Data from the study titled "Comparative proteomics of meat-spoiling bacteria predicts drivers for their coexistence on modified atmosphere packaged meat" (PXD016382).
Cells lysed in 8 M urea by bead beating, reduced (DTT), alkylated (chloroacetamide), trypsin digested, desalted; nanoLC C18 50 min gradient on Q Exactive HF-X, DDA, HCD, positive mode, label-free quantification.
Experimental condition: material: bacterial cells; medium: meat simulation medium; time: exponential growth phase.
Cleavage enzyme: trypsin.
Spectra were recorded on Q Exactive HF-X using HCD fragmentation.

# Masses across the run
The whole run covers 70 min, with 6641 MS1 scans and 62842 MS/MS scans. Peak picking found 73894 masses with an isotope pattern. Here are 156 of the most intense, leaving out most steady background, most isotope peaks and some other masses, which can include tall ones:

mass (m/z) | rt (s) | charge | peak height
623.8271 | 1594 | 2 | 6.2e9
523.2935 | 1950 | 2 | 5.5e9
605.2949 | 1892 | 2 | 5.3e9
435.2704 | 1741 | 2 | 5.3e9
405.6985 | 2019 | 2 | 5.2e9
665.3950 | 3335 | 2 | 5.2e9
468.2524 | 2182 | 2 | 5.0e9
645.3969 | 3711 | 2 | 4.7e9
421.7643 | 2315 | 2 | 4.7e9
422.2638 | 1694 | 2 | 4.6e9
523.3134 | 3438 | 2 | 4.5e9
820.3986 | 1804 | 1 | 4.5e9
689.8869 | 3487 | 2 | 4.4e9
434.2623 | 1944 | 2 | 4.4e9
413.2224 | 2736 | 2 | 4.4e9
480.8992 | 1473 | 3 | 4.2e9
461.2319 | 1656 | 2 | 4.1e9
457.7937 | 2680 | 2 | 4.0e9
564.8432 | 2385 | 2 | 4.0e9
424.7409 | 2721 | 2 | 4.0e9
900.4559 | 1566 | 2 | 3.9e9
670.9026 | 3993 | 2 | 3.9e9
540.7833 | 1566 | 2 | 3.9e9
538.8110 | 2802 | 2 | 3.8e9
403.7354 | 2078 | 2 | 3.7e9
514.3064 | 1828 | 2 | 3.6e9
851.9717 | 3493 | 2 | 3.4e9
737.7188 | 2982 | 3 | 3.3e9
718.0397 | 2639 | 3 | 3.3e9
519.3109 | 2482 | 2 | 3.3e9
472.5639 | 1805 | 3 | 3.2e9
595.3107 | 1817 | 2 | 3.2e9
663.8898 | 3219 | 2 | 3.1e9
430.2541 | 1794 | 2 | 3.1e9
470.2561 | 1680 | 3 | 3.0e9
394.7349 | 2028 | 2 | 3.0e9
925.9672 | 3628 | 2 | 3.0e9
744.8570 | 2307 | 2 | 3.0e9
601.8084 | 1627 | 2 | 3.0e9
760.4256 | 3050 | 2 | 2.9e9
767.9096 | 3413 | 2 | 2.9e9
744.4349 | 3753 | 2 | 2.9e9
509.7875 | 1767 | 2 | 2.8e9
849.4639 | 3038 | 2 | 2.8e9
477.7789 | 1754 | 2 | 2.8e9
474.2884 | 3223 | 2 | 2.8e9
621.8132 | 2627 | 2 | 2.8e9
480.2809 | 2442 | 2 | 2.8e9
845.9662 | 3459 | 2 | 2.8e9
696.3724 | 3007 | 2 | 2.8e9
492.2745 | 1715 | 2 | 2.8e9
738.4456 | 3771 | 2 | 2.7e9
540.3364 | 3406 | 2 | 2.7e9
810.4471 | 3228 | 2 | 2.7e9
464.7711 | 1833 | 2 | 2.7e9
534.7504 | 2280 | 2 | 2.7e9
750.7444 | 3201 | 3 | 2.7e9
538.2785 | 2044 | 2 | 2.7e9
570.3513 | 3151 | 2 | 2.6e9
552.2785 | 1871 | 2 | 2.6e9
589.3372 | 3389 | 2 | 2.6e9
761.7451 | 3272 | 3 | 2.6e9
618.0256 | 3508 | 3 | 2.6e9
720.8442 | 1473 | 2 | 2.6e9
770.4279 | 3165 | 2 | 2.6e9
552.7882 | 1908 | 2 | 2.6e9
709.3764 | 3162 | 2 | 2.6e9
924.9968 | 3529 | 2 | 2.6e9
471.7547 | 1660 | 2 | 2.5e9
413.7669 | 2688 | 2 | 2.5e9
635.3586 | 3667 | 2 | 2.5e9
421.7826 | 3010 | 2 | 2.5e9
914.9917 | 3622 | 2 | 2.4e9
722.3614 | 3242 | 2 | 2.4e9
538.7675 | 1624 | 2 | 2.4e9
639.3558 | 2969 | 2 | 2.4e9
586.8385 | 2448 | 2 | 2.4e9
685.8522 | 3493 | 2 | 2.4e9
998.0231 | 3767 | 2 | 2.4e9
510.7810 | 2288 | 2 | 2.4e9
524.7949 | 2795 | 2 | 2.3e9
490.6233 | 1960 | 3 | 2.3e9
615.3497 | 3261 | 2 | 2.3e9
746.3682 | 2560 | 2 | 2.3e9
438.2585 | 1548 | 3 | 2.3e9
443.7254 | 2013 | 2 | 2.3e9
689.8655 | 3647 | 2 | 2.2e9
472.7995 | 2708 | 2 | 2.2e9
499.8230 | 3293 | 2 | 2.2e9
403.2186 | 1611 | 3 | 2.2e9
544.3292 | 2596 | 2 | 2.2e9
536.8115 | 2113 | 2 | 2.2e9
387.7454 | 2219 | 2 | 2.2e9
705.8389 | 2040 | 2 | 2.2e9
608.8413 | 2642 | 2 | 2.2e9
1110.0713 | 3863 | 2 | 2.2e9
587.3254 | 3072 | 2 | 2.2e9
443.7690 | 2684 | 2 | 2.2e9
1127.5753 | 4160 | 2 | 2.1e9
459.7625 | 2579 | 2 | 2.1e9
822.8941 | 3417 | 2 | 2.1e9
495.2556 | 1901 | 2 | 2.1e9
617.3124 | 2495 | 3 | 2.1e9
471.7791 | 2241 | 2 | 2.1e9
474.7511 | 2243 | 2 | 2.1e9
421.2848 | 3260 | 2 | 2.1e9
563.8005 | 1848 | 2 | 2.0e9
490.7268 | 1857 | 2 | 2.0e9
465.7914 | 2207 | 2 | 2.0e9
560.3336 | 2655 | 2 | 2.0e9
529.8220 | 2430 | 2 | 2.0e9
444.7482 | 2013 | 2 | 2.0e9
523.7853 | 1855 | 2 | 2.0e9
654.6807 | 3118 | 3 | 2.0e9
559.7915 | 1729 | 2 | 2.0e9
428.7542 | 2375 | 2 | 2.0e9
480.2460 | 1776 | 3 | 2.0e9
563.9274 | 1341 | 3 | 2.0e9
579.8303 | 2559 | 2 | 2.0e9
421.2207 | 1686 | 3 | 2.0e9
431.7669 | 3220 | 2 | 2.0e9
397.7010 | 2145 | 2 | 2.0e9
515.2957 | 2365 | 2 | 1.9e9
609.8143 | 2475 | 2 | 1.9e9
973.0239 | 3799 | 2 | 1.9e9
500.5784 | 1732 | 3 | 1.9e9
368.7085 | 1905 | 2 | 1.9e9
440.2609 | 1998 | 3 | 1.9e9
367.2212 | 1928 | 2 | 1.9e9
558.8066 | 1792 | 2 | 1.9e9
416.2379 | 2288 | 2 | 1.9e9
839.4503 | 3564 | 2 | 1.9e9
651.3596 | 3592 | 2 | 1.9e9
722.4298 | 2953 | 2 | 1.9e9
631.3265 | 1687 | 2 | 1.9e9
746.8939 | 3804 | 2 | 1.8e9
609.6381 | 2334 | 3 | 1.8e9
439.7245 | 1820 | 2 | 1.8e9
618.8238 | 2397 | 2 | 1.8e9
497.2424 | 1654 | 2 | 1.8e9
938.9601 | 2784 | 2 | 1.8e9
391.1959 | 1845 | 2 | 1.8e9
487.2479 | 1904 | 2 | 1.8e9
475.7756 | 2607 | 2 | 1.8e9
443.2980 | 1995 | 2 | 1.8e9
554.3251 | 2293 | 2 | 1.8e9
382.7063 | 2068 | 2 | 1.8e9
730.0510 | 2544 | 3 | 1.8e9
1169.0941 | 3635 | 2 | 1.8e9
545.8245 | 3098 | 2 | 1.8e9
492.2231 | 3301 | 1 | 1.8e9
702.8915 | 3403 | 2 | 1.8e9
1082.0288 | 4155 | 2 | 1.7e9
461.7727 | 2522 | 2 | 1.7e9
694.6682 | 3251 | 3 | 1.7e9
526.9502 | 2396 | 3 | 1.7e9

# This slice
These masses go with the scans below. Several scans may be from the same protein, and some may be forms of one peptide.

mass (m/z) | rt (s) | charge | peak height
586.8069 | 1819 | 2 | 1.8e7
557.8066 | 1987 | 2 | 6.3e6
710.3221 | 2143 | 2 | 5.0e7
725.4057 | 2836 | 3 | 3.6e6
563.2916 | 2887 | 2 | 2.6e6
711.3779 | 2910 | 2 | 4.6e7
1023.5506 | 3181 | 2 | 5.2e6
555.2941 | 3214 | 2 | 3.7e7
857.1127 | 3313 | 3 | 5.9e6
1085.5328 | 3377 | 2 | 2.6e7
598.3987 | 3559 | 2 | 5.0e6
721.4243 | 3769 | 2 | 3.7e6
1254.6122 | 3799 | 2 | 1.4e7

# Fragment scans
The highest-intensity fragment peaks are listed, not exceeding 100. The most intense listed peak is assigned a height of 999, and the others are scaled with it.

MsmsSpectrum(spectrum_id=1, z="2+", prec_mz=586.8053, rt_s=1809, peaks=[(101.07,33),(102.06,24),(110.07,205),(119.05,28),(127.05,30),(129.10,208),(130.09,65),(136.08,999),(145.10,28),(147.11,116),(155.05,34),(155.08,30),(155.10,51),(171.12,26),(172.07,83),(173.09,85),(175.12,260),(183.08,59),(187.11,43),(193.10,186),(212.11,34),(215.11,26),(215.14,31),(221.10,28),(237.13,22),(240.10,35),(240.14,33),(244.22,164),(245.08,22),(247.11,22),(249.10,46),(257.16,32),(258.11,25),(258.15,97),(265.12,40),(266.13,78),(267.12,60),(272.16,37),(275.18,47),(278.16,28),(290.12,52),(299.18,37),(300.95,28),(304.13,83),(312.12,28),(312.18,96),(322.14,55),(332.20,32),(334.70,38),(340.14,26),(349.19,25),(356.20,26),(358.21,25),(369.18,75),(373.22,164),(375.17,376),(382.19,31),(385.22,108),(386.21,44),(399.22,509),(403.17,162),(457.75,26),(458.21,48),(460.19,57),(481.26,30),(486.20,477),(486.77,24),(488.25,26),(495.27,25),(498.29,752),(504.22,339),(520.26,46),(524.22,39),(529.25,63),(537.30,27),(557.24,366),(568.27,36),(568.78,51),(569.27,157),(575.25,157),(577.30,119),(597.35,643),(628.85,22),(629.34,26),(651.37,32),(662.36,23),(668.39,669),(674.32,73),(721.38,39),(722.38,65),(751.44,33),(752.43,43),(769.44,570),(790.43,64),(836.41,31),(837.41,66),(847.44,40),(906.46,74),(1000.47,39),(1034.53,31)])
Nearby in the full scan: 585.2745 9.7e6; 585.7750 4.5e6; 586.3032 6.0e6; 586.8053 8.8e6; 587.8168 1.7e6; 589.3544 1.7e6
Potential peptides: unassigned

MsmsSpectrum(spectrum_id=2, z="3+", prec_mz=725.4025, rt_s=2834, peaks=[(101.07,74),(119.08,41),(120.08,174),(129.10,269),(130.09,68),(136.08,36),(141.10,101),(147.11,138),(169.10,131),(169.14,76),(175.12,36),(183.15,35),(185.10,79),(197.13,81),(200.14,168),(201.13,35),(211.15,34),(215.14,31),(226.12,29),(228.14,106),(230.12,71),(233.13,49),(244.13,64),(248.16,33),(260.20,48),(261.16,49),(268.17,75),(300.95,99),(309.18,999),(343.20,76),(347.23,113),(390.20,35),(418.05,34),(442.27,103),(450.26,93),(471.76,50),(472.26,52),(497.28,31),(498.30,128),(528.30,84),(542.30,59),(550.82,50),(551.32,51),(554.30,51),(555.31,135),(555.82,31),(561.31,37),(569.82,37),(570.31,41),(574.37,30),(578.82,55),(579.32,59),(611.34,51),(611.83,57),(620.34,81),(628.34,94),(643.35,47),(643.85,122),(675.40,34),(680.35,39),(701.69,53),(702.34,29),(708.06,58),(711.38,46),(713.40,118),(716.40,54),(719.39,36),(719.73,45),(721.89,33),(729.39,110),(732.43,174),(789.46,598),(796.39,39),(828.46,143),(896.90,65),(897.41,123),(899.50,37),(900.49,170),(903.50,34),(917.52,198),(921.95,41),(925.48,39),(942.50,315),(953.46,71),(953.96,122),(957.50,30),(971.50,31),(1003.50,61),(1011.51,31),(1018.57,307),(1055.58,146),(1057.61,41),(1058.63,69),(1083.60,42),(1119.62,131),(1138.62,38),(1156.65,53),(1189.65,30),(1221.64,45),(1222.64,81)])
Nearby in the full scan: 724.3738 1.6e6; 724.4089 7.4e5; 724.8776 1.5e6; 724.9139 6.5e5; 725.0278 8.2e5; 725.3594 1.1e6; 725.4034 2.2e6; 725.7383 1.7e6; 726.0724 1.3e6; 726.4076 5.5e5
Potential peptides: {"KDVVGETVNLTTQGGTNLSLK": "99%"}
From: ABC transporter permease (RAK27_02265, A0AAW9JVH0)
Ion assignments:
- y1+, 147.11
- y2+, 260.20
- y3+, 347.23
- y5+, 574.37
- y7+, 732.43
- y8+, 789.46
- y9+, 917.52
- y10+, 1018.57
- y11+, 1119.62
- y18+++, 611.34
- b2+, 244.13
- b3+, 343.20
- b4+, 442.27
- b6+, 628.34
- b7+, 729.39
- b8+, 828.46
- b9+, 942.50
- b9++, 471.76
- b10+, 1055.58
- b10++, 528.30
- b11++, 578.82
- b14++, 721.89
- y1-H2O+, 129.10
- y1-NH3+, 130.09
- y9-NH3+, 900.49
- y9-H2O++, 450.26
- b2-H2O+, 226.12
- b7-H2O+, 711.38
- b9-NH3+, 925.48
- b11-H2O+, 1138.62
- b11-H2O++, 569.82
- b11-NH3++, 570.31
- b12-H2O++, 620.34
- p-NH3+++, 719.73
- int LT-H2O, 197.13
- int NL-CO, 200.14
- int TV, 201.13
- int LT, 215.14
- int NL, 228.14
- int TQ, 230.12
- imm Q, 101.07
- b9++ 13C, 472.26
- b11++ 13C, 579.32

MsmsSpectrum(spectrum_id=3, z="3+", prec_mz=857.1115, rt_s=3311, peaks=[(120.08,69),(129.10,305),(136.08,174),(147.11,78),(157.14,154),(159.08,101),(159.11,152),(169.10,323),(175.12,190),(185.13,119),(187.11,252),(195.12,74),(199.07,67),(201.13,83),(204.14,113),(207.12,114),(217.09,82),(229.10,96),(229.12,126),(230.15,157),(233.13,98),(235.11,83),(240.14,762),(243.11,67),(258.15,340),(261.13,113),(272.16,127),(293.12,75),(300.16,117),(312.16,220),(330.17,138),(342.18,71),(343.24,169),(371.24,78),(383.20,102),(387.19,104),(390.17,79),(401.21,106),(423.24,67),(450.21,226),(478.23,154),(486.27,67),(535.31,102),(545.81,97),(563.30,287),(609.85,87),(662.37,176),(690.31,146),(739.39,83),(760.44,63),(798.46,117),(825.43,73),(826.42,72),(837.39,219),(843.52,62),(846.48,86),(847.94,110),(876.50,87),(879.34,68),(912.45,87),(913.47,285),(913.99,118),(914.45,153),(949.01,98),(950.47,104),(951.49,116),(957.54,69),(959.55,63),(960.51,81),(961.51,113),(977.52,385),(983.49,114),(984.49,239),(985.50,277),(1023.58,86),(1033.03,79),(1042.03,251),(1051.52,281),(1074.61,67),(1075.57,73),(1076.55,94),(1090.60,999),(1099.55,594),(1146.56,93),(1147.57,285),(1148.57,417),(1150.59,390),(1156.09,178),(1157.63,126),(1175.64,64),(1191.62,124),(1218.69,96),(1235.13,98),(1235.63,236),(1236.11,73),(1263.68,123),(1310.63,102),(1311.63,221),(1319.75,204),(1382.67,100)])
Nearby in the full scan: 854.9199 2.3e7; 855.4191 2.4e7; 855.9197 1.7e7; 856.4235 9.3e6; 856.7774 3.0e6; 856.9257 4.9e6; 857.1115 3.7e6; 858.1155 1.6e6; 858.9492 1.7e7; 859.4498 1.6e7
Potential peptides: {"VSALDEGADDYITKPFGTSELLAR via the M+1 peak": "99%"}
From: Response regulator transcription factor (RAK27_01985, A0AAW9JXL6)
Ion assignments:
- y1+, 175.12
- y8+, 846.48
- y10+, 1090.60
- y10++, 545.81
- y11+, 1218.69
- y11++, 609.85
- y12+, 1319.75
- y14++, 798.46
- y17++, 949.01
- y18++, 977.52
- y19++, 1042.03
- y20++, 1099.55
- y21++, 1156.09
- y22++, 1191.62
- y23++, 1235.13
- b2+, 187.11
- b3+, 258.15
- b4+, 371.24
- b5+, 486.27
- y19-H2O++, 1033.03
- y21-NH3++, 1147.57
- b2-H2O+, 169.10
- b3-H2O+, 240.14
- a2+, 159.11
- a3+, 230.15
- a4+, 343.24
- int AL-CO, 157.14
- int SA, 159.08
- int AL, 185.13
- int SE-H2O, 199.07
- int LD-CO, 201.13
- int SE, 217.09
- int LD, 229.12
- int SAL, 272.16
- int ALD, 300.16
- int SEL-H2O, 312.16
- int SEL, 330.17
- int SALD, 387.19
- imm F, 120.08
- imm Y, 136.08
- y23++ 13C, 1235.63

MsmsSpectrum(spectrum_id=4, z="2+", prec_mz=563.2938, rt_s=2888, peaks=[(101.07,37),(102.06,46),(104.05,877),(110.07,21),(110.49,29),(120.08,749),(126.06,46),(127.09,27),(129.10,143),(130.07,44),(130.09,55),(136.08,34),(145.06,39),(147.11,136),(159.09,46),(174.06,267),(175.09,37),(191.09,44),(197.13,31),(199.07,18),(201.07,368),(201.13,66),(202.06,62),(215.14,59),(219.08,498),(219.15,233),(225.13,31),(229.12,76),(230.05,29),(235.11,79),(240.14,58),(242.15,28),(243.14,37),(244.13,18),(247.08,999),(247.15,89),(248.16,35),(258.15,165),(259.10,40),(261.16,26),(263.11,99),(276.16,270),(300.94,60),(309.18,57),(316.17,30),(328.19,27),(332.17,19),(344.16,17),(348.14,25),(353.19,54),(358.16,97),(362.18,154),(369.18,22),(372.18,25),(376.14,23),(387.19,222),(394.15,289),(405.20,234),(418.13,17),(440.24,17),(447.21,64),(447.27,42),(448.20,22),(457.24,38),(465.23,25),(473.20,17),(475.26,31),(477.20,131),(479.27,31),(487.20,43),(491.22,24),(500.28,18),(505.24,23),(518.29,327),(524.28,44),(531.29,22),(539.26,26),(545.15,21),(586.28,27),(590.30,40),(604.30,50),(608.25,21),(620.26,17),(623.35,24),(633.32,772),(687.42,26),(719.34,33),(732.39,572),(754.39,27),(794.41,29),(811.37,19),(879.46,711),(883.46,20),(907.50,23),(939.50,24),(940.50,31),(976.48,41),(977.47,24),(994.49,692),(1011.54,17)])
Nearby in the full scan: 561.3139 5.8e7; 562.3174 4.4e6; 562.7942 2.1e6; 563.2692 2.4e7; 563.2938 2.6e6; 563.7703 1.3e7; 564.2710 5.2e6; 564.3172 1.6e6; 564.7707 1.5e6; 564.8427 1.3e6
Potential peptides: {"M[Oxidation]ALDSIFANK": "95%"}
From: ABC transporter permease (RAK27_02265, A0AAW9JVH0)
Ion assignments:
- y1+, 147.11
- y2+, 261.16
- y4+, 479.27
- y7+, 794.41
- y8+, 907.50
- b2+, 219.08
- b3+, 332.17
- y1-H2O+, 129.10
- y1-NH3+, 130.09
- y2-NH3+, 244.13
- b2-H2O+, 201.07
- a2+, 191.09
- p-CH4SO++, 531.29
- int ALDS, 387.19
- imm M, 104.05
- imm F, 120.08
Probable co-eluting peptide: MDFVDIEEK (2+), giving b2+ 247.08, y2+ 276.16, b3+ 394.15, y3+ 405.20, y4+ 518.29, b5+ 608.25, y5+ 633.32, y6+ 732.39, y7+ 879.46, y8+ 994.49

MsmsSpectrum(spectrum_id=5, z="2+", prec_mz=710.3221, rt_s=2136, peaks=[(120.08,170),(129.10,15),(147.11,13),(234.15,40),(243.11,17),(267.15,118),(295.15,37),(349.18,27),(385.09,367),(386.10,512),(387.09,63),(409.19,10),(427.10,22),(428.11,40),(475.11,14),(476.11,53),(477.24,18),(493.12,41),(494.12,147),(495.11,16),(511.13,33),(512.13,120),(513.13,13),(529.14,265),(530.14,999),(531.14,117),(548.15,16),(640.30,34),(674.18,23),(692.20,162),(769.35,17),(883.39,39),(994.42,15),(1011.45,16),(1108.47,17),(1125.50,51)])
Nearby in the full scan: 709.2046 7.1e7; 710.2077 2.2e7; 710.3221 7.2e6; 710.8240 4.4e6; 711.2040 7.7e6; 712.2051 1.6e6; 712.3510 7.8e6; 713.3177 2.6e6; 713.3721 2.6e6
Potential peptides: {"FFNQNEYQDSK": "99%"}
From: ABC transporter permease (RAK27_02265, A0AAW9JVH0)
Ion assignments:
- y1+, 147.11
- y2+, 234.15
- y3+, 349.18
- y4+, 477.24
- y5+, 640.30
- y6+, 769.35
- y7+, 883.39
- y8+, 1011.45
- y9+, 1125.50
- b2+, 295.15
- b3+, 409.19
- y1-H2O+, 129.10
- y8-NH3+, 994.42
- y9-NH3+, 1108.47
- a2+, 267.15
- imm F, 120.08

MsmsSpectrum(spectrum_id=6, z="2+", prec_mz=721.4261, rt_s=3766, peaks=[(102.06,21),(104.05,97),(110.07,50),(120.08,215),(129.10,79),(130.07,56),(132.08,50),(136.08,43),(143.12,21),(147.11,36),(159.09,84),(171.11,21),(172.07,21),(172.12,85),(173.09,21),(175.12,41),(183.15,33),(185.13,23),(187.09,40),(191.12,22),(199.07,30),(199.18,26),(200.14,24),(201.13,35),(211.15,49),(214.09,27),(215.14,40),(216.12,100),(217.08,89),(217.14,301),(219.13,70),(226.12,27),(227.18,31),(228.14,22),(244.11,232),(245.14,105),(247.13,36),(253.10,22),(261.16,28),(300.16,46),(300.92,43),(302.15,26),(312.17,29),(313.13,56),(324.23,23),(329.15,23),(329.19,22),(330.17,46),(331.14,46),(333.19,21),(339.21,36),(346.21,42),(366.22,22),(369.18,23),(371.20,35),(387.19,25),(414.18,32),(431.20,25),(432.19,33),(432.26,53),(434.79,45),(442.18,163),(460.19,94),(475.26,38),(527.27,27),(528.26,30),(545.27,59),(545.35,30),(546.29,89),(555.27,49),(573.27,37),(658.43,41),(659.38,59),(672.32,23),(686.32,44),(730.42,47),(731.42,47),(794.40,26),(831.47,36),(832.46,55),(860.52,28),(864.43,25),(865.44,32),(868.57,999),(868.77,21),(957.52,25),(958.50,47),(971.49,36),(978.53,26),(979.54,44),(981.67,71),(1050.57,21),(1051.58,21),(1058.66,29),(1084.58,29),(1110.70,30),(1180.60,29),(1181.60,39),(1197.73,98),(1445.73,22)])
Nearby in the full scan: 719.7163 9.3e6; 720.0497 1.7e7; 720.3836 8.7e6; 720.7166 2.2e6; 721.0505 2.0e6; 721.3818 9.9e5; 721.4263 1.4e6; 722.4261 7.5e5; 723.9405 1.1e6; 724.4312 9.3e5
Potential peptides: {"GWSEIPILIVSAR via the M+1 peak": "99%"}
From: Response regulator transcription factor (RAK27_01985, A0AAW9JXL6)
Ion assignments:
- y1+, 175.12
- y3+, 333.19
- y4+, 432.26
- y5+, 545.35
- y6+, 658.43
- y8+, 868.57
- y8++, 434.79
- y10+, 1110.70
- y11+, 1197.73
- b2+, 244.11
- b3+, 331.14
- b4+, 460.19
- b5+, 573.27
- b3-H2O+, 313.13
- b4-H2O+, 442.18
- b5-H2O+, 555.27
- a2+, 216.12
- a4+, 432.19
- int IPI, 324.23
- int SEI, 330.17
- imm E, 102.06
- imm W, 159.09

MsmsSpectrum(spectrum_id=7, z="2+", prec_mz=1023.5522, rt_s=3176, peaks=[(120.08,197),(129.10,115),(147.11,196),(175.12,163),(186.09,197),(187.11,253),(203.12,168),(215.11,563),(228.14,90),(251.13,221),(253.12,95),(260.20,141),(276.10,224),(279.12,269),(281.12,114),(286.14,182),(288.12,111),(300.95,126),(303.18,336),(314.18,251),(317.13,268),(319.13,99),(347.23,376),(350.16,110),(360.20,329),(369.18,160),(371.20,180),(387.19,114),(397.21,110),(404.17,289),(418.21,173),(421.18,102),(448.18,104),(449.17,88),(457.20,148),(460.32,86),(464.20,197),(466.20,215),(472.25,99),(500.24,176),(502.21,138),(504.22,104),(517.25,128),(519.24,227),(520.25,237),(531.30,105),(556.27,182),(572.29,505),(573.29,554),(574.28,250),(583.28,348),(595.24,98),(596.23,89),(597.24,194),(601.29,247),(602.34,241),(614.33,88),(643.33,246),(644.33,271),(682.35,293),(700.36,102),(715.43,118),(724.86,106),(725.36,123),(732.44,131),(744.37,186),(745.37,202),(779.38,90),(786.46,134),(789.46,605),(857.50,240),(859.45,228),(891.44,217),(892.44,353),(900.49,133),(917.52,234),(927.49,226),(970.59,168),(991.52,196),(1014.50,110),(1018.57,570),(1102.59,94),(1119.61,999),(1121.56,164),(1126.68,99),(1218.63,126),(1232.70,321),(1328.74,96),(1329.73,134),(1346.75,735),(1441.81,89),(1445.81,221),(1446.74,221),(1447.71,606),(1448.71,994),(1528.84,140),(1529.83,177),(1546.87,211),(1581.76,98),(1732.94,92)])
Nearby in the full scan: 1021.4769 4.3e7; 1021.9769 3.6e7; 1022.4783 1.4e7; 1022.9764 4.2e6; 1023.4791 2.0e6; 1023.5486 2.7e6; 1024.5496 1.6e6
Compared with scan 2, the neutral mass is about 128.10 Da lighter. Recurring here: scan 2's y1+, y2+, y3+, y7+, y8+, y9+, y10+ and y11+. Moved by the same mass: that scan's b3+ to 215.11 (b2+ here), b4+ to 314.18 (b3+ here), b6+ to 500.24 (b5+ here), b7+ to 601.29 (b6+ here), b8+ to 700.36 (b7+ here).
Potential peptides: {"DVVGETVNLTTQGGTNLSLK": "99%"}
From: ABC transporter permease (RAK27_02265, A0AAW9JVH0)
Ion assignments:
- y1+, 147.11
- y2+, 260.20
- y3+, 347.23
- y4+, 460.32
- y7+, 732.44
- y8+, 789.46
- y9+, 917.52
- y10+, 1018.57
- y11+, 1119.61
- y12+, 1232.70
- y13+, 1346.75
- y14+, 1445.81
- y15+, 1546.87
- y17+, 1732.94
- b2+, 215.11
- b3+, 314.18
- b4+, 371.20
- b5+, 500.24
- b6+, 601.29
- b7+, 700.36
- b9+, 927.49
- y1-H2O+, 129.10
- y9-NH3+, 900.49
- y11-NH3+, 1102.59
- y13-H2O+, 1328.74
- y15-H2O+, 1528.84
- y15-NH3+, 1529.83
- b6-H2O+, 583.28
- b7-H2O+, 682.35
- a2+, 187.11
- a5+, 472.25
- int VGE, 286.14
- int GET, 288.12
- int VGET, 387.19
- y13-H2O+ 13C, 1329.73

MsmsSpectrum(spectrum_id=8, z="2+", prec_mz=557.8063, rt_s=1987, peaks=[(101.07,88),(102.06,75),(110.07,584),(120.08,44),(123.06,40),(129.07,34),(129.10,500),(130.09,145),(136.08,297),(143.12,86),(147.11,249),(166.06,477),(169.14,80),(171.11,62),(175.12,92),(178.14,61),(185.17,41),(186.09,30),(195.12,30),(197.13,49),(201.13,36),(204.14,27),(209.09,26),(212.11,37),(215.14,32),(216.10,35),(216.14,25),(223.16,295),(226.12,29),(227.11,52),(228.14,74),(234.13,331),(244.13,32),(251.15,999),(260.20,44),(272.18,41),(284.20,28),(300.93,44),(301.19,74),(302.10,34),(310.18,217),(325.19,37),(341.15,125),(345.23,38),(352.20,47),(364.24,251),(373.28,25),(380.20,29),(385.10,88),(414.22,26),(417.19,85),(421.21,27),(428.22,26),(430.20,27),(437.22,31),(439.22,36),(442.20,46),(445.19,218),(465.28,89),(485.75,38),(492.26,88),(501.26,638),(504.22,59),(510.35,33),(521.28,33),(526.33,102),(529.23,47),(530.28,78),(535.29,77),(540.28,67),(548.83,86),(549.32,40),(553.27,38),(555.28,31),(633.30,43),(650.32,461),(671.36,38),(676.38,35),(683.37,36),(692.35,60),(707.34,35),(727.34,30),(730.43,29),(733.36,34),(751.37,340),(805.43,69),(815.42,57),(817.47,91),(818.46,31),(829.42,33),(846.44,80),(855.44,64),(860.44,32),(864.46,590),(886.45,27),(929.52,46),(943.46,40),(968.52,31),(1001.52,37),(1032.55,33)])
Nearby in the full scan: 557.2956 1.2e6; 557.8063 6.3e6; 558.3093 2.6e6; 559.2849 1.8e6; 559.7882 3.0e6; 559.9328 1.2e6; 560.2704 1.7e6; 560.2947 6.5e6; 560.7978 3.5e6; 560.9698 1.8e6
Potential peptides: {"IHLTPNEYK": "99%"}
From: Response regulator transcription factor (RAK27_01985, A0AAW9JXL6)
Ion assignments:
- y1+, 147.11
- y2+, 310.18
- y3+, 439.22
- y4+, 553.27
- y5+, 650.32
- y6+, 751.37
- y7+, 864.46
- y8+, 1001.52
- y8++, 501.26
- b2+, 251.15
- b3+, 364.24
- b6+, 676.38
- b7+, 805.43
- y1-H2O+, 129.10
- y1-NH3+, 130.09
- y3-H2O+, 421.21
- y5-NH3+, 633.30
- y6-H2O+, 733.36
- y7-H2O+, 846.44
- y8-H2O++, 492.26
- a2+, 223.16
- int LT-H2O, 197.13
- int PN, 212.11
- int LT, 215.14
- int PNE, 341.15
- int HLT, 352.20
- int PNEY, 504.22
- imm E, 102.06
- imm H, 110.07
- imm Y, 136.08
Probable co-eluting peptide: GLGAGSNPDIGR (2+), giving b2+ 171.11, y1+ 175.12, b3+ 228.14, y3+ 345.23, y6+ 671.36, y8+ 815.42, y9+ 886.45

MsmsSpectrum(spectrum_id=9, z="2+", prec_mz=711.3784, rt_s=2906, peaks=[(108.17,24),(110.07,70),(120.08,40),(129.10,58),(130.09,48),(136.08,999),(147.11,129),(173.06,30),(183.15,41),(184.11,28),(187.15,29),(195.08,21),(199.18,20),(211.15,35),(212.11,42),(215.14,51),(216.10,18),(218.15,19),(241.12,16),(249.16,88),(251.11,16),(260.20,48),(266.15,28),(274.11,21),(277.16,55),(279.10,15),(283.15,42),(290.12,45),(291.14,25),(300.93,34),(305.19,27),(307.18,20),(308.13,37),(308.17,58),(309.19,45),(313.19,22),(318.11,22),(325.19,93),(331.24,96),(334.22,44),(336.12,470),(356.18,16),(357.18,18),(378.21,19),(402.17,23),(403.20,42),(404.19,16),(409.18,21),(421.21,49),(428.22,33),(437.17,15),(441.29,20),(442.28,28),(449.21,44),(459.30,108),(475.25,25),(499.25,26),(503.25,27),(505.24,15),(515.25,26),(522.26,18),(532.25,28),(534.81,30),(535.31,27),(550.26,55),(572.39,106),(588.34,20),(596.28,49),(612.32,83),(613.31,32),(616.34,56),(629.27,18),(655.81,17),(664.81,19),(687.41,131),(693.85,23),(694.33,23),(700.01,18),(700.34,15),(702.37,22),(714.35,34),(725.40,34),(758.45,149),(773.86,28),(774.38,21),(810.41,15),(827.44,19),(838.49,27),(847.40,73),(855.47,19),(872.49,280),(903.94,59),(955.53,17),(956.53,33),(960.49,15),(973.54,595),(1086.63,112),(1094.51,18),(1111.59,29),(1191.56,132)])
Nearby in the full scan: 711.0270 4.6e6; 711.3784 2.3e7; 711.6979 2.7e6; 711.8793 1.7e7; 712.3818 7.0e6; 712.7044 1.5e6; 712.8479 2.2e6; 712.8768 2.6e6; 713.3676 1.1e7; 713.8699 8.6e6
Potential peptides: {"GDYLTNADIQALK": "99%"}
From: ABC transporter permease (RAK27_02265, A0AAW9JVH0)
Ion assignments:
- y1+, 147.11
- y2+, 260.20
- y3+, 331.24
- y4+, 459.30
- y5+, 572.39
- y6+, 687.41
- y7+, 758.45
- y8+, 872.49
- y9+, 973.54
- y10+, 1086.63
- b2+, 173.06
- b3+, 336.12
- b4+, 449.21
- b5+, 550.26
- y1-H2O+, 129.10
- y1-NH3+, 130.09
- y4-H2O+, 441.29
- y4-NH3+, 442.28
- y8-NH3+, 855.47
- y9-H2O+, 955.53
- y9-NH3+, 956.53
- y10-H2O++, 534.81
- y10-NH3++, 535.31
- b3-H2O+, 318.11
- b5-H2O+, 532.25
- a3+, 308.13
- a4+, 421.21
- a5+, 522.26
- p-H2O++, 702.37
- int LT-CO, 187.15
- int LT, 215.14
- int TN, 216.10
- int YL-CO, 249.16
- int DY-CO, 251.11
- int YL, 277.16
- int DY, 279.10
- int IQA, 313.19
- int DIQ, 357.18
- int YLT, 378.21
- int TNAD, 402.17
- int ADIQ, 428.22
- imm Y, 136.08
Probable co-eluting peptide: NPIIFAFHPSAQNC[Carbamidomethyl]SAASAK (3+), giving b2+ 212.11, y2+ 218.15, y3+ 305.19, b3+ 325.19, y11+ 1094.51, y12+ 1191.56

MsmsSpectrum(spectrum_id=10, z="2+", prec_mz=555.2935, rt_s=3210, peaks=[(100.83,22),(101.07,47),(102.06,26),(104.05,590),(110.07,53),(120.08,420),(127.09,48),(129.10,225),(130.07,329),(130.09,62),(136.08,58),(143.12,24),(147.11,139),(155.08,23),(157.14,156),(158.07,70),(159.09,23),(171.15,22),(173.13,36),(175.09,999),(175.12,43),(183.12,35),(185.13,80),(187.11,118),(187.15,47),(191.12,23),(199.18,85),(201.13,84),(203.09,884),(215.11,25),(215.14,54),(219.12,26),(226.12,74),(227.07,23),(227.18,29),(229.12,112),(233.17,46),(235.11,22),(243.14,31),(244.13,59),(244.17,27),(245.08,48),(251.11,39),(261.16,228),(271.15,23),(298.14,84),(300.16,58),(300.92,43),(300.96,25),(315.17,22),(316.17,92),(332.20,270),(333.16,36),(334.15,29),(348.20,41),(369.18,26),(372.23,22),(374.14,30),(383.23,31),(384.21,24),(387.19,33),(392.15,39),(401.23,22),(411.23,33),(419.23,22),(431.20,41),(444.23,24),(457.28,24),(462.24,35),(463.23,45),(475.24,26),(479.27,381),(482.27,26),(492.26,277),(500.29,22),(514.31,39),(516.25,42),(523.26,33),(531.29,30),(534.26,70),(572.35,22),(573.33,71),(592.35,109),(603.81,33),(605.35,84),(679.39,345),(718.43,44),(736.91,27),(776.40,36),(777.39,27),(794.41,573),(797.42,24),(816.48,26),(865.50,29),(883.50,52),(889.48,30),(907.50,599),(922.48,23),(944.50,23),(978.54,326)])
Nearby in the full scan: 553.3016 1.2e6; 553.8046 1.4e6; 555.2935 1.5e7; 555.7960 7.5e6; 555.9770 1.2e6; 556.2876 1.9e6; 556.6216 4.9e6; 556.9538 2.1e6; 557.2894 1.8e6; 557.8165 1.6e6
Relative to scan 4, the neutral mass is about 16.00 Da lighter. Recurring here: that scan's y1+, y2+, y4+, y7+ and y8+. Moved by the same mass: scan 4's b2+ to 203.09.
Potential peptides: {"MALDSIFANK": "99%"}
From: ABC transporter permease (RAK27_02265, A0AAW9JVH0)
Ion assignments:
- y1+, 147.11
- y2+, 261.16
- y3+, 332.20
- y4+, 479.27
- y5+, 592.35
- y6+, 679.39
- y7+, 794.41
- y8+, 907.50
- y9+, 978.54
- b2+, 203.09
- b4+, 431.20
- y1-H2O+, 129.10
- y1-NH3+, 130.09
- y2-NH3+, 244.13
- y3-NH3+, 315.17
- y4-NH3+, 462.24
- y7-H2O+, 776.40
- y7-NH3+, 777.39
- a2+, 175.09
- int AL-CO, 157.14
- int SI-CO, 173.13
- int SI-H2O, 183.12
- int AL, 185.13
- int FA-CO, 191.12
- int SI, 201.13
- int FA, 219.12
- int LD, 229.12
- int ALD, 300.16
- int FAN, 333.16
- int SIF, 348.20
- int ALDS, 387.19
- int SIFA, 419.23
- int DSIF, 463.23
- imm M, 104.05
- imm F, 120.08

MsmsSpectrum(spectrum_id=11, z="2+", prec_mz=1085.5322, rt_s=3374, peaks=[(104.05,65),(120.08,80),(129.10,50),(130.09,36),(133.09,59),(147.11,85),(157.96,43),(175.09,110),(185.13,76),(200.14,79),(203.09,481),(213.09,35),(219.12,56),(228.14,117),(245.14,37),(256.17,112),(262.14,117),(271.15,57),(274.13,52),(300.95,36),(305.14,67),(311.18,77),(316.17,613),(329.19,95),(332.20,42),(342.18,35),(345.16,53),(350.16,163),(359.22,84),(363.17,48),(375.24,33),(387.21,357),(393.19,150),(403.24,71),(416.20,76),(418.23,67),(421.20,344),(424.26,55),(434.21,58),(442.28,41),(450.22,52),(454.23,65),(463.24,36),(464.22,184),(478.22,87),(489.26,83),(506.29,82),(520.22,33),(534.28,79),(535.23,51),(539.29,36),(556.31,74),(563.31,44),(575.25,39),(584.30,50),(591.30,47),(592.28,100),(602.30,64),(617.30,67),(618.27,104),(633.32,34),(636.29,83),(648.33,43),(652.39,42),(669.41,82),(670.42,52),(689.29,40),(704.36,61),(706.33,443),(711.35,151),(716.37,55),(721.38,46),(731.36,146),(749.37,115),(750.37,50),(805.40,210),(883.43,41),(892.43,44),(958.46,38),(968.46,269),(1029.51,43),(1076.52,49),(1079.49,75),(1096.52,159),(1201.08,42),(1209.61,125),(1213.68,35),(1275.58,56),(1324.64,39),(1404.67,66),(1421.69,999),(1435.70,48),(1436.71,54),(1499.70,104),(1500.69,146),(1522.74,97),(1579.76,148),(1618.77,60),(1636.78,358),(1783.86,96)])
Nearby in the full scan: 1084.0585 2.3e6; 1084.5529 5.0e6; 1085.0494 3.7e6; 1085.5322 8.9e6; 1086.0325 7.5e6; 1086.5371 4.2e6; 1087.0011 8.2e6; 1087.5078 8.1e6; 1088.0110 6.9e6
Potential peptides: {"MAIAFGGTPDIQYVNQAMDK": "99%"}
From: ABC transporter permease (RAK27_02265, A0AAW9JVH0)
Ion assignments:
- y1+, 147.11
- y2+, 262.14
- y3+, 393.19
- y4+, 464.22
- y5+, 592.28
- y6+, 706.33
- y7+, 805.40
- y8+, 968.46
- y9+, 1096.52
- y10+, 1209.61
- y11+, 1324.64
- y12+, 1421.69
- y12++, 711.35
- y13+, 1522.74
- y14+, 1579.76
- y15+, 1636.78
- y16+, 1783.86
- y16++, 892.43
- b2+, 203.09
- b3+, 316.17
- b4+, 387.21
- b5+, 534.28
- b7+, 648.33
- b8+, 749.37
- y1-H2O+, 129.10
- y1-NH3+, 130.09
- y5-NH3+, 575.25
- y9-NH3+, 1079.49
- y12-NH3+, 1404.67
- y15-H2O+, 1618.77
- y16-H2O++, 883.43
- b8-H2O+, 731.36
- a2+, 175.09
- a4+, 359.22
- a5+, 506.29
- a8+, 721.38
- p-H2O++, 1076.52
- int AI, 185.13
- int PD, 213.09
- int AF, 219.12
- int AIA, 256.17
- int IAF, 332.20
- int VNQ, 342.18
- int FGGT, 363.17
- int AIAF, 403.24
- int PDIQ, 454.23
- int PDIQY, 617.30
- int PDIQYV, 716.37
- imm M, 104.05
- imm F, 120.08

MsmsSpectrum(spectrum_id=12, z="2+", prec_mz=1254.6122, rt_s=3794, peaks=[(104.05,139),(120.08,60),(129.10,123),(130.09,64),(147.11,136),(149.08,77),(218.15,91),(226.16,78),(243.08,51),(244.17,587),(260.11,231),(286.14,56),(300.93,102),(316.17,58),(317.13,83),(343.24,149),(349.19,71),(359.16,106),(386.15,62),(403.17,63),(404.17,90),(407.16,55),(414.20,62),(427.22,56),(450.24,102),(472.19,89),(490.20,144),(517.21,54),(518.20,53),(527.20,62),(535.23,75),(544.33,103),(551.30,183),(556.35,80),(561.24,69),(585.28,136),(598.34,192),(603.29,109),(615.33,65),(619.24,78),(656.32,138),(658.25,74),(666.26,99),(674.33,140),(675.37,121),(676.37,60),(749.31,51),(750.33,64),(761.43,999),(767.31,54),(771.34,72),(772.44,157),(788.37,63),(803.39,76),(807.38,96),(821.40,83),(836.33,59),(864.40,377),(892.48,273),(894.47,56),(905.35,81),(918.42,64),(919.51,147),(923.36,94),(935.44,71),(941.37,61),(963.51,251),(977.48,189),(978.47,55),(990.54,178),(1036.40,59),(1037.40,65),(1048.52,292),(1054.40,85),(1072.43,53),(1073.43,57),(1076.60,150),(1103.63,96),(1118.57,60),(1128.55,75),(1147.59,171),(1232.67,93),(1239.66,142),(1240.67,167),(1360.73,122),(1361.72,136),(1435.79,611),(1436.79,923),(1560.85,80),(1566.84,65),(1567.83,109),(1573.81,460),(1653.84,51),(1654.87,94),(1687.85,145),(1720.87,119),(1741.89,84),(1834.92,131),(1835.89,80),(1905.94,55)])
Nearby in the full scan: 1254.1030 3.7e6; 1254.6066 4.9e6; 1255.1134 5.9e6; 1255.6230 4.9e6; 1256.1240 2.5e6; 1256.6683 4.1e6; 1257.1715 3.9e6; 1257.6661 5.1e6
Potential peptides: {"MQGSFDTSSMPVYLAMPITTMAK via the M+1 peak": "99%"}
From: ABC transporter permease (RAK27_02265, A0AAW9JVH0)
Ion assignments:
- y1+, 147.11
- y2+, 218.15
- y3+, 349.19
- y4+, 450.24
- y5+, 551.30
- y7+, 761.43
- y8+, 892.48
- y9+, 963.51
- y10+, 1076.60
- y11+, 1239.66
- y13+, 1435.79
- y14+, 1566.84
- y15+, 1653.84
- b2+, 260.11
- b3+, 317.13
- b4+, 404.17
- b6+, 666.26
- b7+, 767.31
- b9+, 941.37
- b10+, 1072.43
- y1-H2O+, 129.10
- y1-NH3+, 130.09
- b2-NH3+, 243.08
- b4-H2O+, 386.15
- b7-H2O+, 749.31
- b8-H2O+, 836.33
- b9-H2O+, 923.36
- int LAM, 316.17
- int SSMP, 403.17
- int GSFD, 407.16
- int PITTMA, 615.33
- imm M, 104.05
- imm F, 120.08
- b10+ 13C, 1073.43
- y11+ 13C, 1240.67
- y13+ 13C, 1436.79
- y14+ 13C, 1567.83

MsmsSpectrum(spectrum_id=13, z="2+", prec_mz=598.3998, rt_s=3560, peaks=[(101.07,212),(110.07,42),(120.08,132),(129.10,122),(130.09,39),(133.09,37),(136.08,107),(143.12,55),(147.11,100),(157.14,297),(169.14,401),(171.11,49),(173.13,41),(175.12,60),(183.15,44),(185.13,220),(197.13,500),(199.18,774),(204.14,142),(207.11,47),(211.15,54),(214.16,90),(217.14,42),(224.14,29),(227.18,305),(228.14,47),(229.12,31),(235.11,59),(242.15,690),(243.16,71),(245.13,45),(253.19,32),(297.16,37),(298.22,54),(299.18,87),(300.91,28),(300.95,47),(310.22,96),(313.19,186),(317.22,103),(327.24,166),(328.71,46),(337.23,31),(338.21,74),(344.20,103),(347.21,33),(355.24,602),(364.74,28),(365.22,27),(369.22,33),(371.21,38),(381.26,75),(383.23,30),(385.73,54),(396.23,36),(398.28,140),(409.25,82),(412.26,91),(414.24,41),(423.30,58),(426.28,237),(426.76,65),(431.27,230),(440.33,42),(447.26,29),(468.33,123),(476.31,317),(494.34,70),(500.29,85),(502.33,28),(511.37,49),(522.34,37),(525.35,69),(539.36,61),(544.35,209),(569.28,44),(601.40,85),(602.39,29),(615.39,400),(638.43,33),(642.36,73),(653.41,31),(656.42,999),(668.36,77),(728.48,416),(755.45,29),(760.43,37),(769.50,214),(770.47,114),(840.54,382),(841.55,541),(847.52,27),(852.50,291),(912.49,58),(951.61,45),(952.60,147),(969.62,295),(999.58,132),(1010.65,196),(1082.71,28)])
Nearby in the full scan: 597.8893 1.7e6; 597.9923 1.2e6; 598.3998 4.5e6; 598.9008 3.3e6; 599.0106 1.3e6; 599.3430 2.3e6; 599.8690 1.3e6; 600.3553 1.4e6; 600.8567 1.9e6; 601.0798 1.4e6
Potential peptides: {"IIQLLAINIGK": "99%"}
From: Response regulator transcription factor (RAK27_01985, A0AAW9JXL6)
Ion assignments:
- y1+, 147.11
- y2+, 204.14
- y3+, 317.22
- y4+, 431.27
- y5+, 544.35
- y6+, 615.39
- y7+, 728.48
- y7++, 364.74
- y8+, 841.55
- y9+, 969.62
- y10+, 1082.71
- b2+, 227.18
- b3+, 355.24
- b4+, 468.33
- y1-H2O+, 129.10
- y1-NH3+, 130.09
- y4-NH3+, 414.24
- y9-NH3+, 952.60
- b3-H2O+, 337.23
- b3-NH3+, 338.21
- a2+, 199.18
- a3+, 327.24
- a4+, 440.33
- int LLA, 298.22
- int AIN, 299.18
- int LAIN, 412.26
- int QLLA, 426.28
- imm Q, 101.07

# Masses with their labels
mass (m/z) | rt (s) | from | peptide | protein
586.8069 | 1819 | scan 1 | unknown | -
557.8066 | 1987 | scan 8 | IHLTPNEYK | Response regulator transcription factor (A0AAW9JXL6)
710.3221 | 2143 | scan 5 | FFNQNEYQDSK | ABC transporter permease (A0AAW9JVH0)
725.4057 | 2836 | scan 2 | KDVVGETVNLTTQGGTNLSLK | ABC transporter permease (A0AAW9JVH0)
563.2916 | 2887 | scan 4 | M[Oxidation]ALDSIFANK | ABC transporter permease (A0AAW9JVH0)
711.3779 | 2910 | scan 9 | GDYLTNADIQALK | ABC transporter permease (A0AAW9JVH0)
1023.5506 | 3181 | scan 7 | DVVGETVNLTTQGGTNLSLK | ABC transporter permease (A0AAW9JVH0)
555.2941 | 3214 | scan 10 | MALDSIFANK | ABC transporter permease (A0AAW9JVH0)
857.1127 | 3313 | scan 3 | VSALDEGADDYITKPFGTSELLAR via the M+1 peak | Response regulator transcription factor (A0AAW9JXL6)
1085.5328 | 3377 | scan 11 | MAIAFGGTPDIQYVNQAMDK | ABC transporter permease (A0AAW9JVH0)
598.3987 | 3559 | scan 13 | IIQLLAINIGK | Response regulator transcription factor (A0AAW9JXL6)
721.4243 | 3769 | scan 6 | GWSEIPILIVSAR via the M+1 peak | Response regulator transcription factor (A0AAW9JXL6)
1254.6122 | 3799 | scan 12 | MQGSFDTSSMPVYLAMPITTMAK via the M+1 peak | ABC transporter permease (A0AAW9JVH0)

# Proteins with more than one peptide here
- Scans 2, 4, 5, 7, 9, 10, 11 and 12: 7 peptides of ABC transporter permease (RAK27_02265, A0AAW9JVH0). These scans cover residues 9-18, 72-84, 111-130, 137-147, 165-185 and 197-219 of its 408 residues.
- Scans 3, 6, 8 and 13: 4 peptides of Response regulator transcription factor (RAK27_01985, A0AAW9JXL6). These scans cover residues 71-83, 90-113 and 152-171 of its 228 residues.